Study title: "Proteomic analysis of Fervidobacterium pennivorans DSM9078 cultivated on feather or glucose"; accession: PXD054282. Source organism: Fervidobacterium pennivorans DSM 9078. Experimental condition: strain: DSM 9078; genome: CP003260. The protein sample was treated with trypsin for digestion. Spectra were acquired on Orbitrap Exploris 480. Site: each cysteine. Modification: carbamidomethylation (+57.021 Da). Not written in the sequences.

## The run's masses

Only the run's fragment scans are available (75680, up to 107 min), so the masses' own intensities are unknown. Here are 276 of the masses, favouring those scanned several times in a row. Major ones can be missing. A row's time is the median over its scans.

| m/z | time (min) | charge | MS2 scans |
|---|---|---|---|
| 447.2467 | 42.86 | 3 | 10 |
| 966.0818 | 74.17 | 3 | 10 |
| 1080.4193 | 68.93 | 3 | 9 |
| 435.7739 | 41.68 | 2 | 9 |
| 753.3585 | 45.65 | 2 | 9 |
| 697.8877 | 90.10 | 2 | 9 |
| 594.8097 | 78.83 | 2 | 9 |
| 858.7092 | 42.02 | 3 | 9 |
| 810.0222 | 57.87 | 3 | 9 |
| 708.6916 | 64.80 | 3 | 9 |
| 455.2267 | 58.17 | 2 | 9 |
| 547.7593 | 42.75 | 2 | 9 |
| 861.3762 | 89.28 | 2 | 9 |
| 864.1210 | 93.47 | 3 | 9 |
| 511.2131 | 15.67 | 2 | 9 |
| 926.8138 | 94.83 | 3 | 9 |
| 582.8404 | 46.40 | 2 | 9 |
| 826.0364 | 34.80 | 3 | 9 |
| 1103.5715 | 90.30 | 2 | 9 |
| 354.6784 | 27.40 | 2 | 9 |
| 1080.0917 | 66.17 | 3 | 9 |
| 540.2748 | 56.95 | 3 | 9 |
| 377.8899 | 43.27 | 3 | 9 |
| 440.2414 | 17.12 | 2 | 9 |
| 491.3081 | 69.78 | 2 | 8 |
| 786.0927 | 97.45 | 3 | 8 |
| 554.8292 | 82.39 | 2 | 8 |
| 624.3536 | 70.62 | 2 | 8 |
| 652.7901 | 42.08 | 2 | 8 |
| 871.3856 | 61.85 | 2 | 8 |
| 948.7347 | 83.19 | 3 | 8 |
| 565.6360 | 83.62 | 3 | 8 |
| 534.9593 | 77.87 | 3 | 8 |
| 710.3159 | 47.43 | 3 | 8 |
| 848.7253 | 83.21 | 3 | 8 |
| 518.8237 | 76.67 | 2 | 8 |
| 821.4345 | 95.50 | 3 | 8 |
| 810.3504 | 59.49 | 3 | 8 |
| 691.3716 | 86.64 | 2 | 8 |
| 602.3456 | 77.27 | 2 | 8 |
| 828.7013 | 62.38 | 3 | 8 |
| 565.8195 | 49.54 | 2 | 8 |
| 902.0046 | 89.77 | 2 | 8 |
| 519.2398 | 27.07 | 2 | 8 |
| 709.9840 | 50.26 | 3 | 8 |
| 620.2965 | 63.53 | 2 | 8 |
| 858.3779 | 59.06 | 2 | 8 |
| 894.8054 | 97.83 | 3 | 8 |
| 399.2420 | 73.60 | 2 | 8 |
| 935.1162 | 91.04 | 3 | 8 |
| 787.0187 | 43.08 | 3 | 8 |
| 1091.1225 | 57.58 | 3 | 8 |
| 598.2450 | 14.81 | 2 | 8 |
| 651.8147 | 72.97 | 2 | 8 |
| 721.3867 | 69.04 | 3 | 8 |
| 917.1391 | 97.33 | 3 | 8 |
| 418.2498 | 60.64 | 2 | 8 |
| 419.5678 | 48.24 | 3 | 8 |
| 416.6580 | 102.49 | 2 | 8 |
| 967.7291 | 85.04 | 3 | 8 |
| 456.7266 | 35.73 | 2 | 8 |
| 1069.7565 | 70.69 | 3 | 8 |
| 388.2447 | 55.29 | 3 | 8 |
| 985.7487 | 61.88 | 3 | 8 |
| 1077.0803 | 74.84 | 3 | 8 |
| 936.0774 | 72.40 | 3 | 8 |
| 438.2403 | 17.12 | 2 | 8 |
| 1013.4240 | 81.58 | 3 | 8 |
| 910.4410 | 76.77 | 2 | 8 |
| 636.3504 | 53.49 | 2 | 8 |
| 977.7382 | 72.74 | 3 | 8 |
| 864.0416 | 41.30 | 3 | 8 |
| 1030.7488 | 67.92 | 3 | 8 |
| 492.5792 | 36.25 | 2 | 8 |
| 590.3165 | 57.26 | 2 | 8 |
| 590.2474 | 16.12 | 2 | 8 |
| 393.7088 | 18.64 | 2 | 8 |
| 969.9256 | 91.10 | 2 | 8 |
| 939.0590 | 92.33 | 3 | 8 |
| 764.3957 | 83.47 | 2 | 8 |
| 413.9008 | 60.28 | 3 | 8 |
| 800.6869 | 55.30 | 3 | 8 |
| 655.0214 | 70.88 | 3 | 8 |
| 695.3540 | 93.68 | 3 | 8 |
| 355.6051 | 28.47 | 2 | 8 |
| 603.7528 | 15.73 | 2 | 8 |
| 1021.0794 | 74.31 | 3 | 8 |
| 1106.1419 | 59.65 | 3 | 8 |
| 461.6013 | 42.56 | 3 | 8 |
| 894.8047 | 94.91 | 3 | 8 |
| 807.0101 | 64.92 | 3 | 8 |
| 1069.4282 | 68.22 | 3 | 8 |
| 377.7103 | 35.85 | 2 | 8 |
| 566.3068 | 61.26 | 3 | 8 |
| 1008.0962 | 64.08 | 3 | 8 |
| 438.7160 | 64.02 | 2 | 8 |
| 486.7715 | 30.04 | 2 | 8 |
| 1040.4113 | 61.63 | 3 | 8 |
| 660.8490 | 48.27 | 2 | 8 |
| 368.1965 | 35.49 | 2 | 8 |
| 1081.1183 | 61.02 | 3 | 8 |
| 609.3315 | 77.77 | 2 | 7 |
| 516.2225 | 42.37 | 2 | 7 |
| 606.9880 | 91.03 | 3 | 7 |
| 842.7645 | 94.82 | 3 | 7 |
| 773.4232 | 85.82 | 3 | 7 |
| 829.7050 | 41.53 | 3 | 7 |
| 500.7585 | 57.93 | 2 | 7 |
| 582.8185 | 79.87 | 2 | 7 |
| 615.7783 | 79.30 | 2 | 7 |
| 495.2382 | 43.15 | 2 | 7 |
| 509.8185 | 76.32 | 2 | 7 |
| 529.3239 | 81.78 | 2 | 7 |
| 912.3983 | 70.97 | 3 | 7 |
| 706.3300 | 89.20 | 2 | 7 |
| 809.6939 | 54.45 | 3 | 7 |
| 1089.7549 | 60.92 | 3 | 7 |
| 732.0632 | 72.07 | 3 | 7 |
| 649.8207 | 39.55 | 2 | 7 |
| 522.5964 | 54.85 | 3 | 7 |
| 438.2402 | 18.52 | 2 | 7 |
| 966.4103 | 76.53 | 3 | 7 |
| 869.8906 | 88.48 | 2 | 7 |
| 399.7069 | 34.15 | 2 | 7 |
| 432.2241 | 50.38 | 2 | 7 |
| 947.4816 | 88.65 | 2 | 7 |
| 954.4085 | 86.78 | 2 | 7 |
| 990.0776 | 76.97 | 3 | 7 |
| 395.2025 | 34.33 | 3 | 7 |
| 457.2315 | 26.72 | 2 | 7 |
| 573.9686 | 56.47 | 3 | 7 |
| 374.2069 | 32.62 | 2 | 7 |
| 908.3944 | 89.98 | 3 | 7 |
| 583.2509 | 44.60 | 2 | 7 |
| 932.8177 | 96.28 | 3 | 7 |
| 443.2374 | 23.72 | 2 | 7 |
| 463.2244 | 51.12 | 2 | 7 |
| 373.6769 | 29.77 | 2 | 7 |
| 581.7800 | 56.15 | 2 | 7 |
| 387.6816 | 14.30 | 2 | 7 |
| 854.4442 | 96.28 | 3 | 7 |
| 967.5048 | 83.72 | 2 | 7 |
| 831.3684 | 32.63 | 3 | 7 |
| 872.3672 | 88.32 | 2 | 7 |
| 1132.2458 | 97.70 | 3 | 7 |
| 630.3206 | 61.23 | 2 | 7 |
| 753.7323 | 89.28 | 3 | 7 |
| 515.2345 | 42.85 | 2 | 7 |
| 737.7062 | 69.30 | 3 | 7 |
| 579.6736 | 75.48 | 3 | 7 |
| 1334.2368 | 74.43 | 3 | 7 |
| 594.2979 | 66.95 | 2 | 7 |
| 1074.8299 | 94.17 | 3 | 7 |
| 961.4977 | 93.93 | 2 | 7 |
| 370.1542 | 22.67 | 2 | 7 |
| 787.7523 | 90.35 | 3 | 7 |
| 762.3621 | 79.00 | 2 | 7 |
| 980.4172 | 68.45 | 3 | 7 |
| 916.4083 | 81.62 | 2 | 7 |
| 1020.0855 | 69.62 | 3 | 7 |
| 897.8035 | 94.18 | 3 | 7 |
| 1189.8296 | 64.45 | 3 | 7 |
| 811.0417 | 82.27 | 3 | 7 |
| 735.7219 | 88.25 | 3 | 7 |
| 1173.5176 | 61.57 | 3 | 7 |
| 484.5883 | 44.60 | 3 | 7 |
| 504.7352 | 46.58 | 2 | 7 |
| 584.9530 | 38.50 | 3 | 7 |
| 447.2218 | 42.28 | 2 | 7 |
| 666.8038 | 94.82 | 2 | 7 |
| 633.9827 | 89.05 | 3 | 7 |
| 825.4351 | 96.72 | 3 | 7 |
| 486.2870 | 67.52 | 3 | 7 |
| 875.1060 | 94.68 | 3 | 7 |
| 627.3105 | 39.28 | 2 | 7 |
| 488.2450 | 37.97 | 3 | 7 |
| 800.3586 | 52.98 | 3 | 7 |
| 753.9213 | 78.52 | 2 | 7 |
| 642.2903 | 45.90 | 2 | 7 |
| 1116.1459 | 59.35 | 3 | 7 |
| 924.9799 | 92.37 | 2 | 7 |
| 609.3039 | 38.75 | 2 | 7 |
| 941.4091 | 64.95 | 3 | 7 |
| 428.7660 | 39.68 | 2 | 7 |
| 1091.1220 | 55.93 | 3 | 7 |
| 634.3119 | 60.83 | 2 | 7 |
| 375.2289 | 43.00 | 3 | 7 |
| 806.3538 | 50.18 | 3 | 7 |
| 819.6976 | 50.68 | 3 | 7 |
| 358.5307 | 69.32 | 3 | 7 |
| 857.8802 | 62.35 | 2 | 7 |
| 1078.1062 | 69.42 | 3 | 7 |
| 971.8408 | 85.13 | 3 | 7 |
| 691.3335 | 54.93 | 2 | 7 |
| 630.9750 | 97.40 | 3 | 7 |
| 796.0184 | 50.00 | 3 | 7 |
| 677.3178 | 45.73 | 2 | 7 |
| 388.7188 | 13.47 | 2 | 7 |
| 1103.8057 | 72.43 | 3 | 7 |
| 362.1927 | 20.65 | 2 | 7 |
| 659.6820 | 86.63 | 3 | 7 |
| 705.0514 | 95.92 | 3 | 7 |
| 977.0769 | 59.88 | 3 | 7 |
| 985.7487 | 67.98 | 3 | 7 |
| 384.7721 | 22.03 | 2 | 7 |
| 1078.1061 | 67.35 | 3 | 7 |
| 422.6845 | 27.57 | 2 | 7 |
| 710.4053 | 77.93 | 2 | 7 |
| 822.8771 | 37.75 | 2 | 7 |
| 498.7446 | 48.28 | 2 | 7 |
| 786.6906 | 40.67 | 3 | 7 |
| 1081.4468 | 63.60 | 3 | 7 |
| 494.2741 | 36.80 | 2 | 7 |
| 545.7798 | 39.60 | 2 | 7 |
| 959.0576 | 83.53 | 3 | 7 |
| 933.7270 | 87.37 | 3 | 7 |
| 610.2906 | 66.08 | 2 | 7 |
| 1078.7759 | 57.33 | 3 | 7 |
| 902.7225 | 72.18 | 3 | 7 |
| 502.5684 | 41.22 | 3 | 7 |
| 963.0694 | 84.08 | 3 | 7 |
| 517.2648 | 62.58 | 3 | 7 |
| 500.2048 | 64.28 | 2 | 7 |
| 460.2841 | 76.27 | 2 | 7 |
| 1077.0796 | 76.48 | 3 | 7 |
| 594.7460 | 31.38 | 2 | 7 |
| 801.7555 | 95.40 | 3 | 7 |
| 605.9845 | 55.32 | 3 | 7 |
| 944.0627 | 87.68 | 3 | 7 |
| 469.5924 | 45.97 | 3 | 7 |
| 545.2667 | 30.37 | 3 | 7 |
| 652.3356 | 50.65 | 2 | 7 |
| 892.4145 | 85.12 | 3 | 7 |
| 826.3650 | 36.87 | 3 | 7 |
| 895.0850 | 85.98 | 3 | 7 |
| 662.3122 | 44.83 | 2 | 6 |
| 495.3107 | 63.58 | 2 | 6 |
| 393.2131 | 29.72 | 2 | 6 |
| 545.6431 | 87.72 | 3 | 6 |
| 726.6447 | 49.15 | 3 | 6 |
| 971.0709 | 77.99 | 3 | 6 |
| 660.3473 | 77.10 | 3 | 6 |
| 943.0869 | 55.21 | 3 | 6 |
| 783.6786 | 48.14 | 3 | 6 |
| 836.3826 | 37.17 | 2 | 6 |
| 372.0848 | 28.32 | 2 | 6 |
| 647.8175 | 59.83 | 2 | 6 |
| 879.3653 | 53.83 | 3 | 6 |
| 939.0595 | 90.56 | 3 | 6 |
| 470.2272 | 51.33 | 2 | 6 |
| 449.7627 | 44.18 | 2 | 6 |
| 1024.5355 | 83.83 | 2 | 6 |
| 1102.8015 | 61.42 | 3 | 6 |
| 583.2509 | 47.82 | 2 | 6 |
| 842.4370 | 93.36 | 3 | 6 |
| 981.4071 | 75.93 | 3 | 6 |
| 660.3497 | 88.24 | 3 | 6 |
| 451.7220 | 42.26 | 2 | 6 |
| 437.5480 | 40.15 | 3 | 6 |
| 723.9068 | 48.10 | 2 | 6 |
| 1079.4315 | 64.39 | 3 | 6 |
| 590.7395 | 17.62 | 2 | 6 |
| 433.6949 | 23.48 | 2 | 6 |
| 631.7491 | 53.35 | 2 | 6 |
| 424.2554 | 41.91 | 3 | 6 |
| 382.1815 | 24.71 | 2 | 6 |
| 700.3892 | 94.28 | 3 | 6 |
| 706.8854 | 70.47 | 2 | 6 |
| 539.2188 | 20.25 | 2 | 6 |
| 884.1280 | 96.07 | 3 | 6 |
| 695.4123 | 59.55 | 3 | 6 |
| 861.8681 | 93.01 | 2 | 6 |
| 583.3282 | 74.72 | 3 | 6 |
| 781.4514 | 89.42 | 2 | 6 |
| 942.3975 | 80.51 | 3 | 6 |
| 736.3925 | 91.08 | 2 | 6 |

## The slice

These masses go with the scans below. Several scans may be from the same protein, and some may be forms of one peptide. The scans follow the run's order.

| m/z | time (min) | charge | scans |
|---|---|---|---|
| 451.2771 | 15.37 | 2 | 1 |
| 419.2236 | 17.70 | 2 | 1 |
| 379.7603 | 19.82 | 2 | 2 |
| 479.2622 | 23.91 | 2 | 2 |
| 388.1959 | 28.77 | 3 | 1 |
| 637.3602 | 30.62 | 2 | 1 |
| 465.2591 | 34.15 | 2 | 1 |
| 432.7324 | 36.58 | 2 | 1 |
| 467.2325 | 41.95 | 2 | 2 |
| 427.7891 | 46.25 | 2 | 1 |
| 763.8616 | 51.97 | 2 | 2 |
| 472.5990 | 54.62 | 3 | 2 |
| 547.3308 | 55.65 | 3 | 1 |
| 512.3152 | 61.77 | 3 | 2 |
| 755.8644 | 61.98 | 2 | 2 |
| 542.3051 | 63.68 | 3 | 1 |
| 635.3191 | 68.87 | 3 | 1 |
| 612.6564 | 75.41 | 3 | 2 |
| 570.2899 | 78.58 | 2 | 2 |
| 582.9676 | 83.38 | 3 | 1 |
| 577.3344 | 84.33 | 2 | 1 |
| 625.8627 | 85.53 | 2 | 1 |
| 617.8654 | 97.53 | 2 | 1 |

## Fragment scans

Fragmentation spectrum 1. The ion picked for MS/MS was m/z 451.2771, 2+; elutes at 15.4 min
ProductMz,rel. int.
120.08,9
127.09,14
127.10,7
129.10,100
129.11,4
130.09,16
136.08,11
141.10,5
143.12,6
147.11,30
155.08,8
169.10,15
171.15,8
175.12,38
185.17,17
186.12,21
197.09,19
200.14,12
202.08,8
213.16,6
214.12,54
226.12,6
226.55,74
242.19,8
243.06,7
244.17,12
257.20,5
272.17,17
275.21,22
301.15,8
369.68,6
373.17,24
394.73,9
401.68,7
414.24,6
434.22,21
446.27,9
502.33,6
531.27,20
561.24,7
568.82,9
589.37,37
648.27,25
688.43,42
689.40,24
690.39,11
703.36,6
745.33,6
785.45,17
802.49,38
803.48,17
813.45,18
Candidate: VNVSNIKK (99%)
Protein: Membrane protein involved in the export of O-antigen and teichoic acid (Ferpe_1109, H9UCG8)
Fragment ions: y1-H2O (129.10); y1-NH3 (130.09); y1 (147.11); a2 (186.12); b2-NH3 (197.09); b2 (214.12); y2-H2O (257.20); y2 (275.21); int(NVS) (301.15); int(VSNI) (414.24); y4 (502.33); y5 (589.37); y6 (688.43); y7-NH3 (785.45)

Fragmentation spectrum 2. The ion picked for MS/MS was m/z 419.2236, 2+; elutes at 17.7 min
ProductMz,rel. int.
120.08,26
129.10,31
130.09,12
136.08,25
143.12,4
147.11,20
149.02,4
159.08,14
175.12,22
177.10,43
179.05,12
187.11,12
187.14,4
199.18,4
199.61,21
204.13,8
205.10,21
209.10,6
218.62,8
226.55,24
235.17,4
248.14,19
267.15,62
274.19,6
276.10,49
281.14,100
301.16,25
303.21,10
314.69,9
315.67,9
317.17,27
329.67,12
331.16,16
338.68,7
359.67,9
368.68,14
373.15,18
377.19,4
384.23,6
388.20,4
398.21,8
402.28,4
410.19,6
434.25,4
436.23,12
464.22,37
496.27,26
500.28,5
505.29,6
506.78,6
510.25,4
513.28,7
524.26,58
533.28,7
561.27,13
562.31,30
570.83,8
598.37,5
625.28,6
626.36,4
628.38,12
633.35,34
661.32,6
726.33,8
Candidate: GFAGAMKR (99%)
Protein: Large ribosomal subunit protein uL3 (rplC, H9UD97)
Fragment ions: immonium F (120.08); y1 (175.12); a2 (177.10); b2 (205.10); a3 (248.14); int(GAMK) (388.20); y3 (434.25); y4 (505.29); y5 (562.31); y6 (633.35)

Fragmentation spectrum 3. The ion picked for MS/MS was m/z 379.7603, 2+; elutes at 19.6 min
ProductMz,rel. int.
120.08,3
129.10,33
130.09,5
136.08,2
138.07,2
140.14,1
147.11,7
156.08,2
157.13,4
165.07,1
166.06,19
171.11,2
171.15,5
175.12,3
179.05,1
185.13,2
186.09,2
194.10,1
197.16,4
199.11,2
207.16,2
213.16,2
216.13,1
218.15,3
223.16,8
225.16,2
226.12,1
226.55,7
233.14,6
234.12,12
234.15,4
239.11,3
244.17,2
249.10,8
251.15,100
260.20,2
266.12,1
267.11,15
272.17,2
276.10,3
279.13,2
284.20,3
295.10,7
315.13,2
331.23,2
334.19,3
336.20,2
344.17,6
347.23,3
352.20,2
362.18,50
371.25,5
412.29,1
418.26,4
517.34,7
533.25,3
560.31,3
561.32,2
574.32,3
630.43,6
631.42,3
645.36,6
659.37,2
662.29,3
Candidate: KLVALSK (90%)
Protein: Methionine synthase (Ferpe_0975, H9UC42)
Fragment ions: y1-H2O (129.10); y1-NH3 (130.09); y1 (147.11); y2-H2O (216.13); b2-NH3 (225.16); y2 (234.15); y3 (347.23); precursor-NH3(2+) (371.25); b4 (412.29); y4 (418.26); y5 (517.34); y6 (630.43)

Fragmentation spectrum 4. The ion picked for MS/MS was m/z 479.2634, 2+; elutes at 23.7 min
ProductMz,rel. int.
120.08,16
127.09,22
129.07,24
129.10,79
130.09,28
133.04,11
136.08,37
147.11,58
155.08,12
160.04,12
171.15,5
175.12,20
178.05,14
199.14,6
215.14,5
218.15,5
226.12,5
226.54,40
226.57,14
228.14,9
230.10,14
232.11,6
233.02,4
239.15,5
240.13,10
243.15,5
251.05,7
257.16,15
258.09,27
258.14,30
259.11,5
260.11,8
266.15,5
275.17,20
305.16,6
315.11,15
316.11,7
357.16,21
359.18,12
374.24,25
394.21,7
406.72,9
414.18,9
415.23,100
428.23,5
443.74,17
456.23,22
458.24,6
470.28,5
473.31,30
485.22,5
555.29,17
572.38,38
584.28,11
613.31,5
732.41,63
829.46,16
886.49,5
Candidate: AGPCVVVQK (99%)
Protein: Large ribosomal subunit protein uL3 (rplC, H9UD97)
Fragment ions: int(GP-CO) (127.09); b2 (129.07); y1-H2O (129.10); y1-NH3 (130.09); immonium C(cam) (133.04); y1 (147.11); int(GP) (155.08); int(VV-CO) (171.15); int(VV) (199.14); b3 (226.12); int(VQ) (228.14); int(PC-CO) (230.10); int(CV-CO) (232.11); y2-H2O (257.16); int(PC) (258.09); y2-NH3 (258.14); int(CV) (260.11); y2 (275.17); int(GPC) (315.11); int(PCV) (357.16); int(CVV) (359.18); y3 (374.24); y7-NH3(2+) (406.72); int(GPCV) (414.18); y7(2+) (415.23); y8(2+) (443.74); int(PCVV) (456.23); int(CVVV) (458.24); y4 (473.31); b5 (485.22); int(PCVVV) (555.29); y5 (572.38); b6 (584.28); y6 (732.41); y7 (829.46); y8 (886.49)

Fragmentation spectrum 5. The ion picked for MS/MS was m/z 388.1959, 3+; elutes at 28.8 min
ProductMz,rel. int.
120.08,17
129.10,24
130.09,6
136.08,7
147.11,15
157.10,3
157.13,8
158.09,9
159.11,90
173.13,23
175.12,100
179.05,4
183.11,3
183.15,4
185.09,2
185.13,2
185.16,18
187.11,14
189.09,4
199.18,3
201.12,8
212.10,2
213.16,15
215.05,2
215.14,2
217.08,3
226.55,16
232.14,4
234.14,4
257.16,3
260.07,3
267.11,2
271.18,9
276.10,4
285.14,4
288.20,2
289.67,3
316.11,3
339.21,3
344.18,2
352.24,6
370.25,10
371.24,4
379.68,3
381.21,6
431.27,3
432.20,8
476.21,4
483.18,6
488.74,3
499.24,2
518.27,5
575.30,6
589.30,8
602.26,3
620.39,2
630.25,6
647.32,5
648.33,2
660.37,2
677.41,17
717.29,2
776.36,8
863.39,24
Candidate: SVLSEEHFSK (99%)
Protein: Methionine synthase (Ferpe_0975, H9UC42)
Fragment ions: immonium F (120.08); y1-H2O (129.10); y1-NH3 (130.09); y1 (147.11); a2 (159.11); b2 (187.11); y2 (234.14); y3 (381.21); y7(2+) (432.20); int(SEEH) (483.18); y8(2+) (488.74); y4 (518.27); y5 (647.32); y6 (776.36); y7 (863.39)

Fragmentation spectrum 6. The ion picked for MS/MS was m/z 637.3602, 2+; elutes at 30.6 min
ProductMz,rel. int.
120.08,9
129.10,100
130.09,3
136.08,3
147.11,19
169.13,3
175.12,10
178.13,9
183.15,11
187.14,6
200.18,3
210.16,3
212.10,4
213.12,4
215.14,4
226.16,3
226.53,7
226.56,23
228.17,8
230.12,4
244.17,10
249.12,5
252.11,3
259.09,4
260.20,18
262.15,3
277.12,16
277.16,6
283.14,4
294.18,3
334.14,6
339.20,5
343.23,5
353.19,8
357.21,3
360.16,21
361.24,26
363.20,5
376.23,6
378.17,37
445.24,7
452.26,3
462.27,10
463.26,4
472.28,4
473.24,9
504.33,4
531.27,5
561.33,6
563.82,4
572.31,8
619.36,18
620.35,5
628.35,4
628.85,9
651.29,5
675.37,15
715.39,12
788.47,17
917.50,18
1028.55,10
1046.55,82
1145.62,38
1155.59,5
Candidate: KVEELNVVTSR (99%)
Protein: Methionine synthase (Ferpe_0975, H9UC42)
Fragment ions: y1 (175.12); a2 (200.18); b2-H2O (210.16); b2 (228.17); y2 (262.15); b3-H2O (339.20); b3 (357.21); y3 (363.20); y4-NH3 (445.24); y4 (462.27); y5 (561.33); precursor-H2O(2+) (628.35); precursor-NH3(2+) (628.85); y6 (675.37); y7 (788.47); y8 (917.50); y9 (1046.55); y10 (1145.62)

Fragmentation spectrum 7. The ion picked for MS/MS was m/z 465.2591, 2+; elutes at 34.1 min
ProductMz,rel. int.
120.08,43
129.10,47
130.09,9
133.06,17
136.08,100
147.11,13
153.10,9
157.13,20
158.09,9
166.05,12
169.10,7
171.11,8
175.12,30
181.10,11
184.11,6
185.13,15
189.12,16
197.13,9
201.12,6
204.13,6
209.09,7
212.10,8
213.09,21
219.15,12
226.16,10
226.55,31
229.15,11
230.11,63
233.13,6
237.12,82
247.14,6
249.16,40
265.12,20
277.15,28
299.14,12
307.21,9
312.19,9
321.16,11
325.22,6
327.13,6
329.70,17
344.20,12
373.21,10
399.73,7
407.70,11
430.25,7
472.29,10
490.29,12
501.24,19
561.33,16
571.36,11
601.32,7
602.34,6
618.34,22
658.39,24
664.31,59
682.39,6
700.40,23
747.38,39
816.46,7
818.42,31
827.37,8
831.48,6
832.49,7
Candidate: KPVFVEPN (99%)
Protein: Methionine synthase (Ferpe_0975, H9UC42)
Fragment ions: immonium F (120.08); y1 (133.06); y2-H2O (212.10); y2-NH3 (213.09); b2 (226.16); y2 (230.11); b3-H2O (307.21); b3 (325.22); b4 (472.29); b5 (571.36); b6-H2O (682.39); b6 (700.40)

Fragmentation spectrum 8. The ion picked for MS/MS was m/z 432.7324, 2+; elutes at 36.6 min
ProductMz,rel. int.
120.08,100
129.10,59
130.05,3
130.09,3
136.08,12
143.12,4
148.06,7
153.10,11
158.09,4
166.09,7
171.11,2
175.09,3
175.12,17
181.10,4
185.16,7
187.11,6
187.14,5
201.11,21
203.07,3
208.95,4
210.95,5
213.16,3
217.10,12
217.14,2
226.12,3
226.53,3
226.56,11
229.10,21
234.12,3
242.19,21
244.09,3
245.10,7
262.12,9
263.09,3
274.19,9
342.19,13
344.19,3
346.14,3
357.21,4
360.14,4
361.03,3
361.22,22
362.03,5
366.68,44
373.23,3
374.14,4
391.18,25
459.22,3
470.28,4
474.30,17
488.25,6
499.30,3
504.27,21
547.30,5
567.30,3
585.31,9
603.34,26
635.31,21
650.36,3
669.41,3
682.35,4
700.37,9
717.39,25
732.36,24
Candidate: FNELSVR (99%)
Protein: Membrane protein involved in the export of O-antigen and teichoic acid (Ferpe_1109, H9UCG8)
Fragment ions: immonium F (120.08); y1-NH3 (158.09); y1 (175.12); a2 (234.12); b2 (262.12); y2 (274.19); y3-NH3 (344.19); y3 (361.22); b3-NH3 (374.14); y4 (474.30); y5 (603.34); y6-NH3 (700.37); y6 (717.39)
Likely co-fragmented peptide: MPMLKDE (2+, m/z 432.20): y1 (148.06); b2 (229.10); y2 (263.09); b3 (360.14); y3 (391.18); y4 (504.27); y5 (635.31); y6 (732.36)

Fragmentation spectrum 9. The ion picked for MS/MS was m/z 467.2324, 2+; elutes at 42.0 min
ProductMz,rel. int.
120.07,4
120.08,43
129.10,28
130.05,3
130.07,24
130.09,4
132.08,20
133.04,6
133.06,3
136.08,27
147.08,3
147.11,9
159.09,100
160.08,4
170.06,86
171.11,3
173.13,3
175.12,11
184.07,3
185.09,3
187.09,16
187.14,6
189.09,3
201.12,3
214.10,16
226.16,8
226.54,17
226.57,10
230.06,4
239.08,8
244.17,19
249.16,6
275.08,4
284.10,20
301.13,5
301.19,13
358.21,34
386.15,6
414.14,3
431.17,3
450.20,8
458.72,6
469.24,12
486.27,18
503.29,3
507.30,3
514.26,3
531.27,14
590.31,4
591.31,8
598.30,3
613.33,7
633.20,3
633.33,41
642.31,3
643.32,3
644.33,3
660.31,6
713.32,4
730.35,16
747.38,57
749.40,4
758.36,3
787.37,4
Candidate: WNFQGGPK (99%)
Protein: Large ribosomal subunit protein uL3 (rplC, H9UD97)
Fragment ions: immonium F (120.08); y1-H2O (129.10); y1-NH3 (130.09); y1 (147.11); immonium W (159.09); y2-H2O (226.16); y2 (244.17); b2-NH3 (284.10); b2 (301.13); y3 (301.19); y4 (358.21); b3-NH3 (431.17); precursor-NH3(2+) (458.72); y5-NH3 (469.24); y5 (486.27); y6 (633.33); y7-NH3 (730.35); y7 (747.38)

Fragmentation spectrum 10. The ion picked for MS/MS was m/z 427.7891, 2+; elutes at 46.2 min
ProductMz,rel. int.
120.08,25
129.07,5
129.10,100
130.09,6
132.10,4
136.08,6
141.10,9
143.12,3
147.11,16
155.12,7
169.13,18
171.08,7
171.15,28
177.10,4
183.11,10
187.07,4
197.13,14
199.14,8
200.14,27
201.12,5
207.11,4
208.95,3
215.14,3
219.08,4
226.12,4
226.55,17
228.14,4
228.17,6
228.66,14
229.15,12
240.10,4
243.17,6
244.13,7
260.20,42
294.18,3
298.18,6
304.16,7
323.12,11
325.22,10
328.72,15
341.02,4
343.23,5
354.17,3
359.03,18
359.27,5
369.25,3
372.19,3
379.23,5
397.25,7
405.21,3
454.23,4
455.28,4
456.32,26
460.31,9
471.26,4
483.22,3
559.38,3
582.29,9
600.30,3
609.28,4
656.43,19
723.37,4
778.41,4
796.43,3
Candidate: VVPVTVLK (99%)
Protein: Large ribosomal subunit protein uL3 (rplC, H9UD97)
Fragment ions: y1-H2O (129.10); y1-NH3 (130.09); y1 (147.11); a2 (171.15); b2 (199.14); y2-NH3 (243.17); y2 (260.20); int(PVT) (298.18); y6(2+) (328.72); y3 (359.27); y7-H2O(2+) (369.25); int(VPVT) (397.25); y4 (460.31); y5 (559.38); y6 (656.43)

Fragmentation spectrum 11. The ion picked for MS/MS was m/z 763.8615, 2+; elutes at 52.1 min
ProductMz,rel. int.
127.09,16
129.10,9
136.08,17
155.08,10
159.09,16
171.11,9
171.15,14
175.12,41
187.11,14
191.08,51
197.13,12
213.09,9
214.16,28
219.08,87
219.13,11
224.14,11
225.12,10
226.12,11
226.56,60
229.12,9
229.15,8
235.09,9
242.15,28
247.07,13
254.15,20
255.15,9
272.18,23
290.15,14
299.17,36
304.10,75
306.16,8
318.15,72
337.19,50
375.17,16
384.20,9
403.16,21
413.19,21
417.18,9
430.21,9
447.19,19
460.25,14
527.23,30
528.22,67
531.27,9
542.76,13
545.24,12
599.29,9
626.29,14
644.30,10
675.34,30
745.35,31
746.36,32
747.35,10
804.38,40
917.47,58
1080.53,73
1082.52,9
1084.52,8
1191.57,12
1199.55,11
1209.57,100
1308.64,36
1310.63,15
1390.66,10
Candidate: M[Oxidation]AVEYLESQGIDR (99%)
Protein: Methionine synthase (Ferpe_0975, H9UC42)
Fragment ions: immonium Y (136.08); b2-CH4SO (155.08); int(AV) (171.11); y1 (175.12); a2 (191.08); b2 (219.08); int(VE) (229.12); b3-CH4SO (254.15); int(QGI) (299.17); b3 (318.15); b4 (447.19); y4 (460.25); y6 (675.34); y7 (804.38); y8 (917.47); y9 (1080.53); y10-H2O (1191.57); y10 (1209.57); y11 (1308.64)

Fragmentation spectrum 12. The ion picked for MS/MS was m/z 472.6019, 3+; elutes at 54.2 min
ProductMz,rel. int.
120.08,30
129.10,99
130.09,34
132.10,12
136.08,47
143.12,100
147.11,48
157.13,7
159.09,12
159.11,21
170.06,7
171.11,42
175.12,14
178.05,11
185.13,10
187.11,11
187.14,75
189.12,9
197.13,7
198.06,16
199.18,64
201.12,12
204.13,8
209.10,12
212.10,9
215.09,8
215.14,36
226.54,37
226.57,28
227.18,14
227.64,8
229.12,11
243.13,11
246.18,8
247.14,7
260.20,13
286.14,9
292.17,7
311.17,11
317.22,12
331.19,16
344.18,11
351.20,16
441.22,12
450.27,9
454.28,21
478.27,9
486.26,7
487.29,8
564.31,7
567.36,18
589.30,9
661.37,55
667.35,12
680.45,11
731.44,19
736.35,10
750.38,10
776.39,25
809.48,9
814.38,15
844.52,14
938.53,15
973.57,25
Candidate: KYSVEEIIHAVK (99%)
Protein: Probable dual-specificity RNA methyltransferase RlmN (rlmN, H9UEP5)
Fragment ions: y1-H2O (129.10); y1-NH3 (130.09); immonium Y (136.08); y1 (147.11); y3(2+) (159.11); y4(2+) (227.64); y2 (246.18); b2 (292.17); y3 (317.22); a3 (351.20); y4 (454.28); y5 (567.36); b5-H2O (589.30); y6 (680.45); b6 (736.35); y7 (809.48); y8 (938.53)

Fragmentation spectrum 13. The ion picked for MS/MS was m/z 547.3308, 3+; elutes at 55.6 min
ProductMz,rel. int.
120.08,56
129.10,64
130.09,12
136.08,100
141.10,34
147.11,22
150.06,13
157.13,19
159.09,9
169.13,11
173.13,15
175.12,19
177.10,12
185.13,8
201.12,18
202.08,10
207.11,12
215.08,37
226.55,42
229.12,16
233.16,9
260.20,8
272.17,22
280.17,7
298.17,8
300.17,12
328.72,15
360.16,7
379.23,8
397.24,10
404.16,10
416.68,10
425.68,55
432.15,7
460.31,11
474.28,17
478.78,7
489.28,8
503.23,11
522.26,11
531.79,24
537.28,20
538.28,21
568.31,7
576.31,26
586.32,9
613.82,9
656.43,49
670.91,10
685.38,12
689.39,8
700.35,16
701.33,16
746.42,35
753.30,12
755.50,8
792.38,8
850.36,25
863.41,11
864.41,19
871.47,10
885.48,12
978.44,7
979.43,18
Relative to scan 10, this peptide measures about 785.41 Da heavier. Shared peaks include that scan's y1, y2, y4, y6 and y6(2+).
Candidate: LWKDDKVVPVTVLK (90%)
Protein: Large ribosomal subunit protein uL3 (rplC, H9UD97)
Fragment ions: y1-H2O (129.10); y1-NH3 (130.09); y1 (147.11); immonium W (159.09); y2 (260.20); a2 (272.17); b2 (300.17); y6(2+) (328.72); y4 (460.31); y6 (656.43); y12(2+) (670.91); y7 (755.50); b7 (885.48)

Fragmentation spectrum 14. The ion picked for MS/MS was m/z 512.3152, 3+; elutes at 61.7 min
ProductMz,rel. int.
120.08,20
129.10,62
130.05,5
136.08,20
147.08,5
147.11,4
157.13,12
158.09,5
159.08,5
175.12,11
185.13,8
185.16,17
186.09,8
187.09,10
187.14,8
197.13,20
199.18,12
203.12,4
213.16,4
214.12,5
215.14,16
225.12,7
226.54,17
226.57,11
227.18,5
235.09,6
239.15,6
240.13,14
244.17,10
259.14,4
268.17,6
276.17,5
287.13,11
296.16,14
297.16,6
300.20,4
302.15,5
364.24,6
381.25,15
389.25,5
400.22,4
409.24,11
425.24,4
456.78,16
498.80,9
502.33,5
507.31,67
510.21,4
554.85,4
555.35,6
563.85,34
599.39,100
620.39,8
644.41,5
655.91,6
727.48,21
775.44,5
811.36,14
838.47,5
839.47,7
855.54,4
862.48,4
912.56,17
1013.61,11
Candidate: no reliable match

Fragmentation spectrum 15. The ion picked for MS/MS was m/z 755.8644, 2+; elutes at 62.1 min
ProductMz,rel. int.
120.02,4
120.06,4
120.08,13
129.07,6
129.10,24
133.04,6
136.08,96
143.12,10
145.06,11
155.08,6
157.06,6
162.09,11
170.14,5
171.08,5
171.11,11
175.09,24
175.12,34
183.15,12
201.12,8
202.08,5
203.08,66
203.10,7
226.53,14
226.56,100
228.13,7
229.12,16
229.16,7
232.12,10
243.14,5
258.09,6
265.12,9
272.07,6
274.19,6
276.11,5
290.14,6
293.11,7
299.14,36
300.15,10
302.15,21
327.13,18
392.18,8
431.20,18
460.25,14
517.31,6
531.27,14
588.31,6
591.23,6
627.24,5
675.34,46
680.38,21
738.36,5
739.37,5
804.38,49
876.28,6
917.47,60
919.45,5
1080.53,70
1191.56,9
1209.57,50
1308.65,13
Against scan 11, the neutral mass is about 15.99 Da lighter. The peaks in common include scan 11's y1, y4, y6, y7, y8, y9, y10 and y11. Shifted by that mass: that scan's b2 to 203.08, b3 to 302.15, b4 to 431.20.
Candidate: MAVEYLESQGIDR (99%)
Protein: Methionine synthase (Ferpe_0975, H9UC42)
Fragment ions: immonium Y (136.08); int(AV-CO) (143.12); int(AV) (171.11); a2 (175.09); y1 (175.12); int(VE-CO) (201.12); b2 (203.08); int(VE) (229.12); int(EY-CO) (265.12); y2 (290.14); int(EY) (293.11); b3 (302.15); int(VEY) (392.18); b4 (431.20); y4 (460.25); y5 (588.31); y6 (675.34); y7 (804.38); y8 (917.47); y9 (1080.53); y10-H2O (1191.56); y10 (1209.57); y11 (1308.65)

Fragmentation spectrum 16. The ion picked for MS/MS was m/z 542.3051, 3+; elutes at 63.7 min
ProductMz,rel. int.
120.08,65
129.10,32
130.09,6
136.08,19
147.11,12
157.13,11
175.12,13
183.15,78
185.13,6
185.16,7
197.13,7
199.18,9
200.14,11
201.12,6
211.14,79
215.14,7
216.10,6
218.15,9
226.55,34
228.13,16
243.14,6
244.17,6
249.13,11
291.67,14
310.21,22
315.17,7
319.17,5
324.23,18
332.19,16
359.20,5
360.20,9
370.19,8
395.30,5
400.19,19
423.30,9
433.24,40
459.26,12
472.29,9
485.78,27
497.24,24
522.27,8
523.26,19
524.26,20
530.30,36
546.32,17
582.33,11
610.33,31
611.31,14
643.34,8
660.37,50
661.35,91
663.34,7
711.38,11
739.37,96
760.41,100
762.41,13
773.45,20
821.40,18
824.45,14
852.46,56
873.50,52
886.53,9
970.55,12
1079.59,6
Candidate: NREPIELLNITNAK (99%)
Protein: Methionine synthase (Ferpe_0975, H9UC42)
Fragment ions: y1-H2O (129.10); y1-NH3 (130.09); y1 (147.11); y2-H2O (200.14); y2-NH3 (201.12); y2 (218.15); b4(2+) (249.13); y3-NH3 (315.17); y3 (332.19); b6(2+) (370.19); b3 (400.19); y4 (433.24); b4 (497.24); y5 (546.32); b5 (610.33); y6-NH3 (643.34); y6 (660.37); a6 (711.38); b6 (739.37); y7 (773.45); b7 (852.46); y8 (886.53); b9 (1079.59)
Likely co-fragmented peptide: LPIVMAVANR (2+, m/z 542.32): y1 (175.12); b2 (211.14); b3 (324.23); y3 (360.20); b4 (423.30); y4 (459.26); y5 (530.30); y6 (661.35); y7 (760.41); y8 (873.50); y9 (970.55)

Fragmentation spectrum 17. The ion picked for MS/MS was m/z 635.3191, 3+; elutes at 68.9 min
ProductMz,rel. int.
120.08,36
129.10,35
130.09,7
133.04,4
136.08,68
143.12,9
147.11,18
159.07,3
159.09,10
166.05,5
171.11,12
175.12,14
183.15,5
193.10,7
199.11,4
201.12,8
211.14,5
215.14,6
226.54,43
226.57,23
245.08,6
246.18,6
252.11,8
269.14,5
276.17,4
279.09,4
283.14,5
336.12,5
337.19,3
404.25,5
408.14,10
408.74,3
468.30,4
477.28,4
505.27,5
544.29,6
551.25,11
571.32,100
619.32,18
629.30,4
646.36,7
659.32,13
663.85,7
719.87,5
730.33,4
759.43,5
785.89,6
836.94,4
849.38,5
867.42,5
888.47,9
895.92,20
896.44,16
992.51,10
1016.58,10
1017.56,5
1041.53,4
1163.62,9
Candidate: LGYDEYFKEINQSAVK (99%)
Protein: Methionine synthase (Ferpe_0975, H9UC42)
Fragment ions: immonium F (120.08); y1-H2O (129.10); y1-NH3 (130.09); immonium Y (136.08); a2 (143.12); y1 (147.11); b2 (171.11); y2 (246.18); int(GYD) (336.12); y4 (404.25); int(YDE) (408.14); y6 (646.36); y11(2+) (663.85); y12-NH3(2+) (719.87); y7 (759.43); y13(2+) (785.89); y14(2+) (867.42); y8 (888.47); y15(2+) (895.92); y9 (1016.58); y10 (1163.62)

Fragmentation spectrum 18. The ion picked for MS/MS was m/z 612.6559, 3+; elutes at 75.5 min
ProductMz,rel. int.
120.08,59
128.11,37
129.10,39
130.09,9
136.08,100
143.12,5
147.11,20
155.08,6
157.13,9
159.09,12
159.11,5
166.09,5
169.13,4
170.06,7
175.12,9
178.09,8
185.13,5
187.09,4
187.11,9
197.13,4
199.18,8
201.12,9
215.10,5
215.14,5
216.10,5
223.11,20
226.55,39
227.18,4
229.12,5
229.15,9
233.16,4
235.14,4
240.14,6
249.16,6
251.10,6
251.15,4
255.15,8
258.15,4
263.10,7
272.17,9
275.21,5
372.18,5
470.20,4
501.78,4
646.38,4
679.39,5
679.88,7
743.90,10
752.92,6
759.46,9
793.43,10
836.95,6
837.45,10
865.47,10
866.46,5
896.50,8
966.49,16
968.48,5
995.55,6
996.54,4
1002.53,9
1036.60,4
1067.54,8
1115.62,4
Candidate: YSVEEIIHAVKEYQK (99%)
Protein: Probable dual-specificity RNA methyltransferase RlmN (rlmN, H9UEP5)
Fragment ions: y1-H2O (129.10); y1-NH3 (130.09); immonium Y (136.08); y1 (147.11); a2 (223.11); b2 (251.10); y2-NH3 (258.15); int(EEI) (372.18); y8(2+) (501.78); y11(2+) (679.39); y12(2+) (743.90); y13(2+) (793.43); y14(2+) (836.95); y14(2+) iso1 (837.45); y7 (865.47); y8 (1002.53); y9 (1115.62)

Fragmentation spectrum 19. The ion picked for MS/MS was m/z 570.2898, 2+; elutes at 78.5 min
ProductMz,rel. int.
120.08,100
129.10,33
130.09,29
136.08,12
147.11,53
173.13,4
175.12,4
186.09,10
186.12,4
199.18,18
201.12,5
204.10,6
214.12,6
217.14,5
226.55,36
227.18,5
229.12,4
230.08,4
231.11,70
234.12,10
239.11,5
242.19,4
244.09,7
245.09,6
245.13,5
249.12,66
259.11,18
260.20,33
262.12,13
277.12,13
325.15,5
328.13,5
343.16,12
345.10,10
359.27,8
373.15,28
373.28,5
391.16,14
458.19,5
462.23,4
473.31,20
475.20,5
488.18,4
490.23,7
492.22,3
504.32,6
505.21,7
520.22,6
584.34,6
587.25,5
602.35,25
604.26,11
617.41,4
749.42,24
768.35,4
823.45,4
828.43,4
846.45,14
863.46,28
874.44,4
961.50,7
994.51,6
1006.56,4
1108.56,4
Candidate: EFNFENVLK (99%)
Protein: Methionine synthase (Ferpe_0975, H9UC42)
Fragment ions: immonium F (120.08); y1-H2O (129.10); y1-NH3 (130.09); y1 (147.11); int(NV-CO) (186.12); int(NV) (214.12); int(FN-CO) (234.12); y2-H2O (242.19); int(EN) (244.09); a2 (249.12); b2-H2O (259.11); y2 (260.20); int(FN) (262.12); b2 (277.12); int(ENV-H2O) (325.15); int(ENV) (343.16); y3 (359.27); b3-H2O (373.15); b3 (391.16); y4 (473.31); int(FENV) (490.23); int(NFEN) (505.21); b4-H2O (520.22); y5-H2O (584.34); y5 (602.35); y6 (749.42); y7 (863.46)

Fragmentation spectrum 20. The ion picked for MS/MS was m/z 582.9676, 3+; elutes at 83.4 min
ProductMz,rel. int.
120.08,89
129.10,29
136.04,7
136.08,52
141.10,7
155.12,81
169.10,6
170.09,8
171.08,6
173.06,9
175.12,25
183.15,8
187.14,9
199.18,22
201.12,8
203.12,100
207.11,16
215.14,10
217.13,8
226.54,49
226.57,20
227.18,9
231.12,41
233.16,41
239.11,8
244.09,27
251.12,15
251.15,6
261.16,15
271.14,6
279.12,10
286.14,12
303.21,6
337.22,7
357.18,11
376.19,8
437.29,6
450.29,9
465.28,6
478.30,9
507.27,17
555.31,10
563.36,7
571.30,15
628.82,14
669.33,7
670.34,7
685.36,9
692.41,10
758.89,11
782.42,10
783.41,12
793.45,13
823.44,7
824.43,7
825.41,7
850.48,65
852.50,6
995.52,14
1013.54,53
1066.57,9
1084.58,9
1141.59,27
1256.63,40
Candidate: VMFLDGAYGTELFKR (99%)
Protein: Methionine synthase (Ferpe_0975, H9UC42)
Fragment ions: immonium F (120.08); immonium Y (136.08); int(DG) (173.06); y1 (175.12); a2 (203.12); y3-NH3(2+) (217.13); b2 (231.12); int(FL-CO) (233.16); int(DGA) (244.09); int(MF-CO) (251.12); int(FL) (261.16); int(MF) (279.12); int(LDG) (286.14); y2 (303.21); int(LDGA) (357.18); int(FLD) (376.19); y8(2+) (507.27); y4 (563.36); y10(2+) (571.30); y11(2+) (628.82); y12(2+) (685.36); y5 (692.41); y13(2+) (758.89); y6 (793.45); y7 (850.48); y8-H2O (995.52); y8 (1013.54); y9-H2O (1066.57); y9 (1084.58); y10 (1141.59); y11 (1256.63)

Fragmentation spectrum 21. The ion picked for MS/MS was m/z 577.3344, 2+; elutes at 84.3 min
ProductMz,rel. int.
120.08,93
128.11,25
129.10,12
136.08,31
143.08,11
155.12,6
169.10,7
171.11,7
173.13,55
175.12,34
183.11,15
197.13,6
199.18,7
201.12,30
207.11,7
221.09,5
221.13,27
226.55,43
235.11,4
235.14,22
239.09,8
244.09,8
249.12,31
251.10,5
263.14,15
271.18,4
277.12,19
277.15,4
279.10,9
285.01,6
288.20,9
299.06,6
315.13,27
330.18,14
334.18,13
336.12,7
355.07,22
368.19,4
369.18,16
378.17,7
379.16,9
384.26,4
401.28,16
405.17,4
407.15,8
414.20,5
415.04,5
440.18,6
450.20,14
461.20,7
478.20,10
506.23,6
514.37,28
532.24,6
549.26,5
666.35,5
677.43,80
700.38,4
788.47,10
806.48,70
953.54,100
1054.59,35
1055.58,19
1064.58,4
Candidate: VTFEYILIR (99%)
Protein: Probable dual-specificity RNA methyltransferase RlmN (rlmN, H9UEP5)
Fragment ions: immonium F (120.08); immonium Y (136.08); a2 (173.13); y1 (175.12); b2-H2O (183.11); b2 (201.12); int(TF-CO) (221.13); int(TF) (249.12); y2-NH3 (271.18); int(FE) (277.12); int(YI) (277.15); y2 (288.20); b3-H2O (330.18); int(TFE) (378.17); y3-NH3 (384.26); y3 (401.28); int(FEY) (440.18); y4 (514.37); y5 (677.43); y6-H2O (788.47); y6 (806.48); y7 (953.54); y8 (1054.59)

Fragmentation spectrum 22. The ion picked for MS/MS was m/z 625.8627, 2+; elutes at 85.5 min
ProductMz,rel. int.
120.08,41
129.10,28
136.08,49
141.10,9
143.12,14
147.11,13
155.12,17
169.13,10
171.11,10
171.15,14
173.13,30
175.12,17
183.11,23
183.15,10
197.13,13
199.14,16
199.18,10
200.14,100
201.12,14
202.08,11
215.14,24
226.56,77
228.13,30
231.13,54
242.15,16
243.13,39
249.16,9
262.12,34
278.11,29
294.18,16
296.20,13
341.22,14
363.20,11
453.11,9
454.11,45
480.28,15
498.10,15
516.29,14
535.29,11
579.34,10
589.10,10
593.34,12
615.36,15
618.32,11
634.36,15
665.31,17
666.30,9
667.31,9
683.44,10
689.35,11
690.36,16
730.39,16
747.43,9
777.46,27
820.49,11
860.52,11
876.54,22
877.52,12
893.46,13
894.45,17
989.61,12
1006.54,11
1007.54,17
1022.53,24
Candidate: YGGLLIVLAM[Oxidation]GK (90%)
Protein: Methionine synthase (Ferpe_0975, H9UC42)
Fragment ions: y1-H2O (129.10); immonium Y (136.08); y1 (147.11); b3 (278.11); y5 (535.29); y6 (634.36); y7-CH4SO (683.44); y8 (860.52)

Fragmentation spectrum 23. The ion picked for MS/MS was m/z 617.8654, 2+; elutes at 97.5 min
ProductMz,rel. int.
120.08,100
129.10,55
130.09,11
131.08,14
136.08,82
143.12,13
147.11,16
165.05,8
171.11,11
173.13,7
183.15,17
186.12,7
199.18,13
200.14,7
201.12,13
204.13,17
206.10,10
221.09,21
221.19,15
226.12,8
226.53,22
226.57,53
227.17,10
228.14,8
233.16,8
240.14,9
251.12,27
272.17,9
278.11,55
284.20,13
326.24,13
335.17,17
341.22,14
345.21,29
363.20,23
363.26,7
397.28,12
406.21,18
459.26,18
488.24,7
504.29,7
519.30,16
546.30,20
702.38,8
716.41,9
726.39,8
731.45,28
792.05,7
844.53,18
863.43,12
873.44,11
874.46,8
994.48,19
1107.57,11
Relative to scan 22, the neutral mass is about 15.99 Da lighter. Shared peaks include scan 22's b3 and y1. Shifted by that mass: scan 22's y5 to 519.30, y8 to 844.53.
Candidate: YGGLLIVLAMGK (99%)
Protein: Methionine synthase (Ferpe_0975, H9UC42)
Fragment ions: y1-H2O (129.10); y1-NH3 (130.09); immonium Y (136.08); y1 (147.11); y2-H2O (186.12); y2 (204.13); b2 (221.09); int(GGL) (228.14); b3 (278.11); int(GLL) (284.20); int(LIV) (326.24); y3 (335.17); int(GGLL) (341.22); int(GLLI) (397.28); y4 (406.21); y5 (519.30); y7 (731.45); y8 (844.53)

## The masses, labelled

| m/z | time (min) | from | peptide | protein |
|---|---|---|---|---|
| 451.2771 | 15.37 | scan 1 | VNVSNIKK | Membrane protein involved in the export of O-antigen and teichoic acid (H9UCG8) |
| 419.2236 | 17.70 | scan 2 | GFAGAMKR | rplC |
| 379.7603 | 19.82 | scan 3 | KLVALSK | Methionine synthase (H9UC42) |
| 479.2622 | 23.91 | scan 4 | AGPCVVVQK | rplC |
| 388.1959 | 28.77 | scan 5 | SVLSEEHFSK | Methionine synthase (H9UC42) |
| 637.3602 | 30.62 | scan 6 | KVEELNVVTSR | Methionine synthase (H9UC42) |
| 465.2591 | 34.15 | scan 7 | KPVFVEPN | Methionine synthase (H9UC42) |
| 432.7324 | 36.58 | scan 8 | FNELSVR | Membrane protein involved in the export of O-antigen and teichoic acid (H9UCG8) |
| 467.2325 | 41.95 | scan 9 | WNFQGGPK | rplC |
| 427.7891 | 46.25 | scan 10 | VVPVTVLK | rplC |
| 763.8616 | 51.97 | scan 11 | M[Oxidation]AVEYLESQGIDR | Methionine synthase (H9UC42) |
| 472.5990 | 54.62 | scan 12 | KYSVEEIIHAVK | rlmN |
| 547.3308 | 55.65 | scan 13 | LWKDDKVVPVTVLK | rplC |
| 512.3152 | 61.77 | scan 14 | not assigned | - |
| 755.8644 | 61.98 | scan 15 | MAVEYLESQGIDR | Methionine synthase (H9UC42) |
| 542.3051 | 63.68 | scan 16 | NREPIELLNITNAK | Methionine synthase (H9UC42) |
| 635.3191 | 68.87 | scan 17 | LGYDEYFKEINQSAVK | Methionine synthase (H9UC42) |
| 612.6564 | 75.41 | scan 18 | YSVEEIIHAVKEYQK | rlmN |
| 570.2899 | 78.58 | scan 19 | EFNFENVLK | Methionine synthase (H9UC42) |
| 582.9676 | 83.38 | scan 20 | VMFLDGAYGTELFKR | Methionine synthase (H9UC42) |
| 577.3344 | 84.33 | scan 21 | VTFEYILIR | rlmN |
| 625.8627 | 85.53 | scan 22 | YGGLLIVLAM[Oxidation]GK | Methionine synthase (H9UC42) |
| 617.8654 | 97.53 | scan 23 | YGGLLIVLAMGK | Methionine synthase (H9UC42) |

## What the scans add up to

- Scans 1 and 8: 2 peptides of Membrane protein involved in the export of O-antigen and teichoic acid (Ferpe_1109, H9UCG8). These scans cover residues 134-140 and 205-212 of its 479 residues.
- Scans 2, 4, 9, 10 and 13: 5 peptides of Large ribosomal subunit protein uL3 (rplC, H9UD97). These scans cover residues 15-37 and 117-132 of its 210 residues.
- Scans 3, 5, 6, 7, 11, 15, 16, 17, 19, 20, 22 and 23: 10 peptides of Methionine synthase (Ferpe_0975, H9UC42). These scans cover residues 17-31, 36-49, 81-96, 229-243, 306-316, 346-354, 375-384, 440-451 and 466-478 of its 784 residues.
- Scans 12, 18 and 21: 3 peptides of Probable dual-specificity RNA methyltransferase RlmN (rlmN, H9UEP5). These scans cover residues 232-247 and 253-261 of its 353 residues.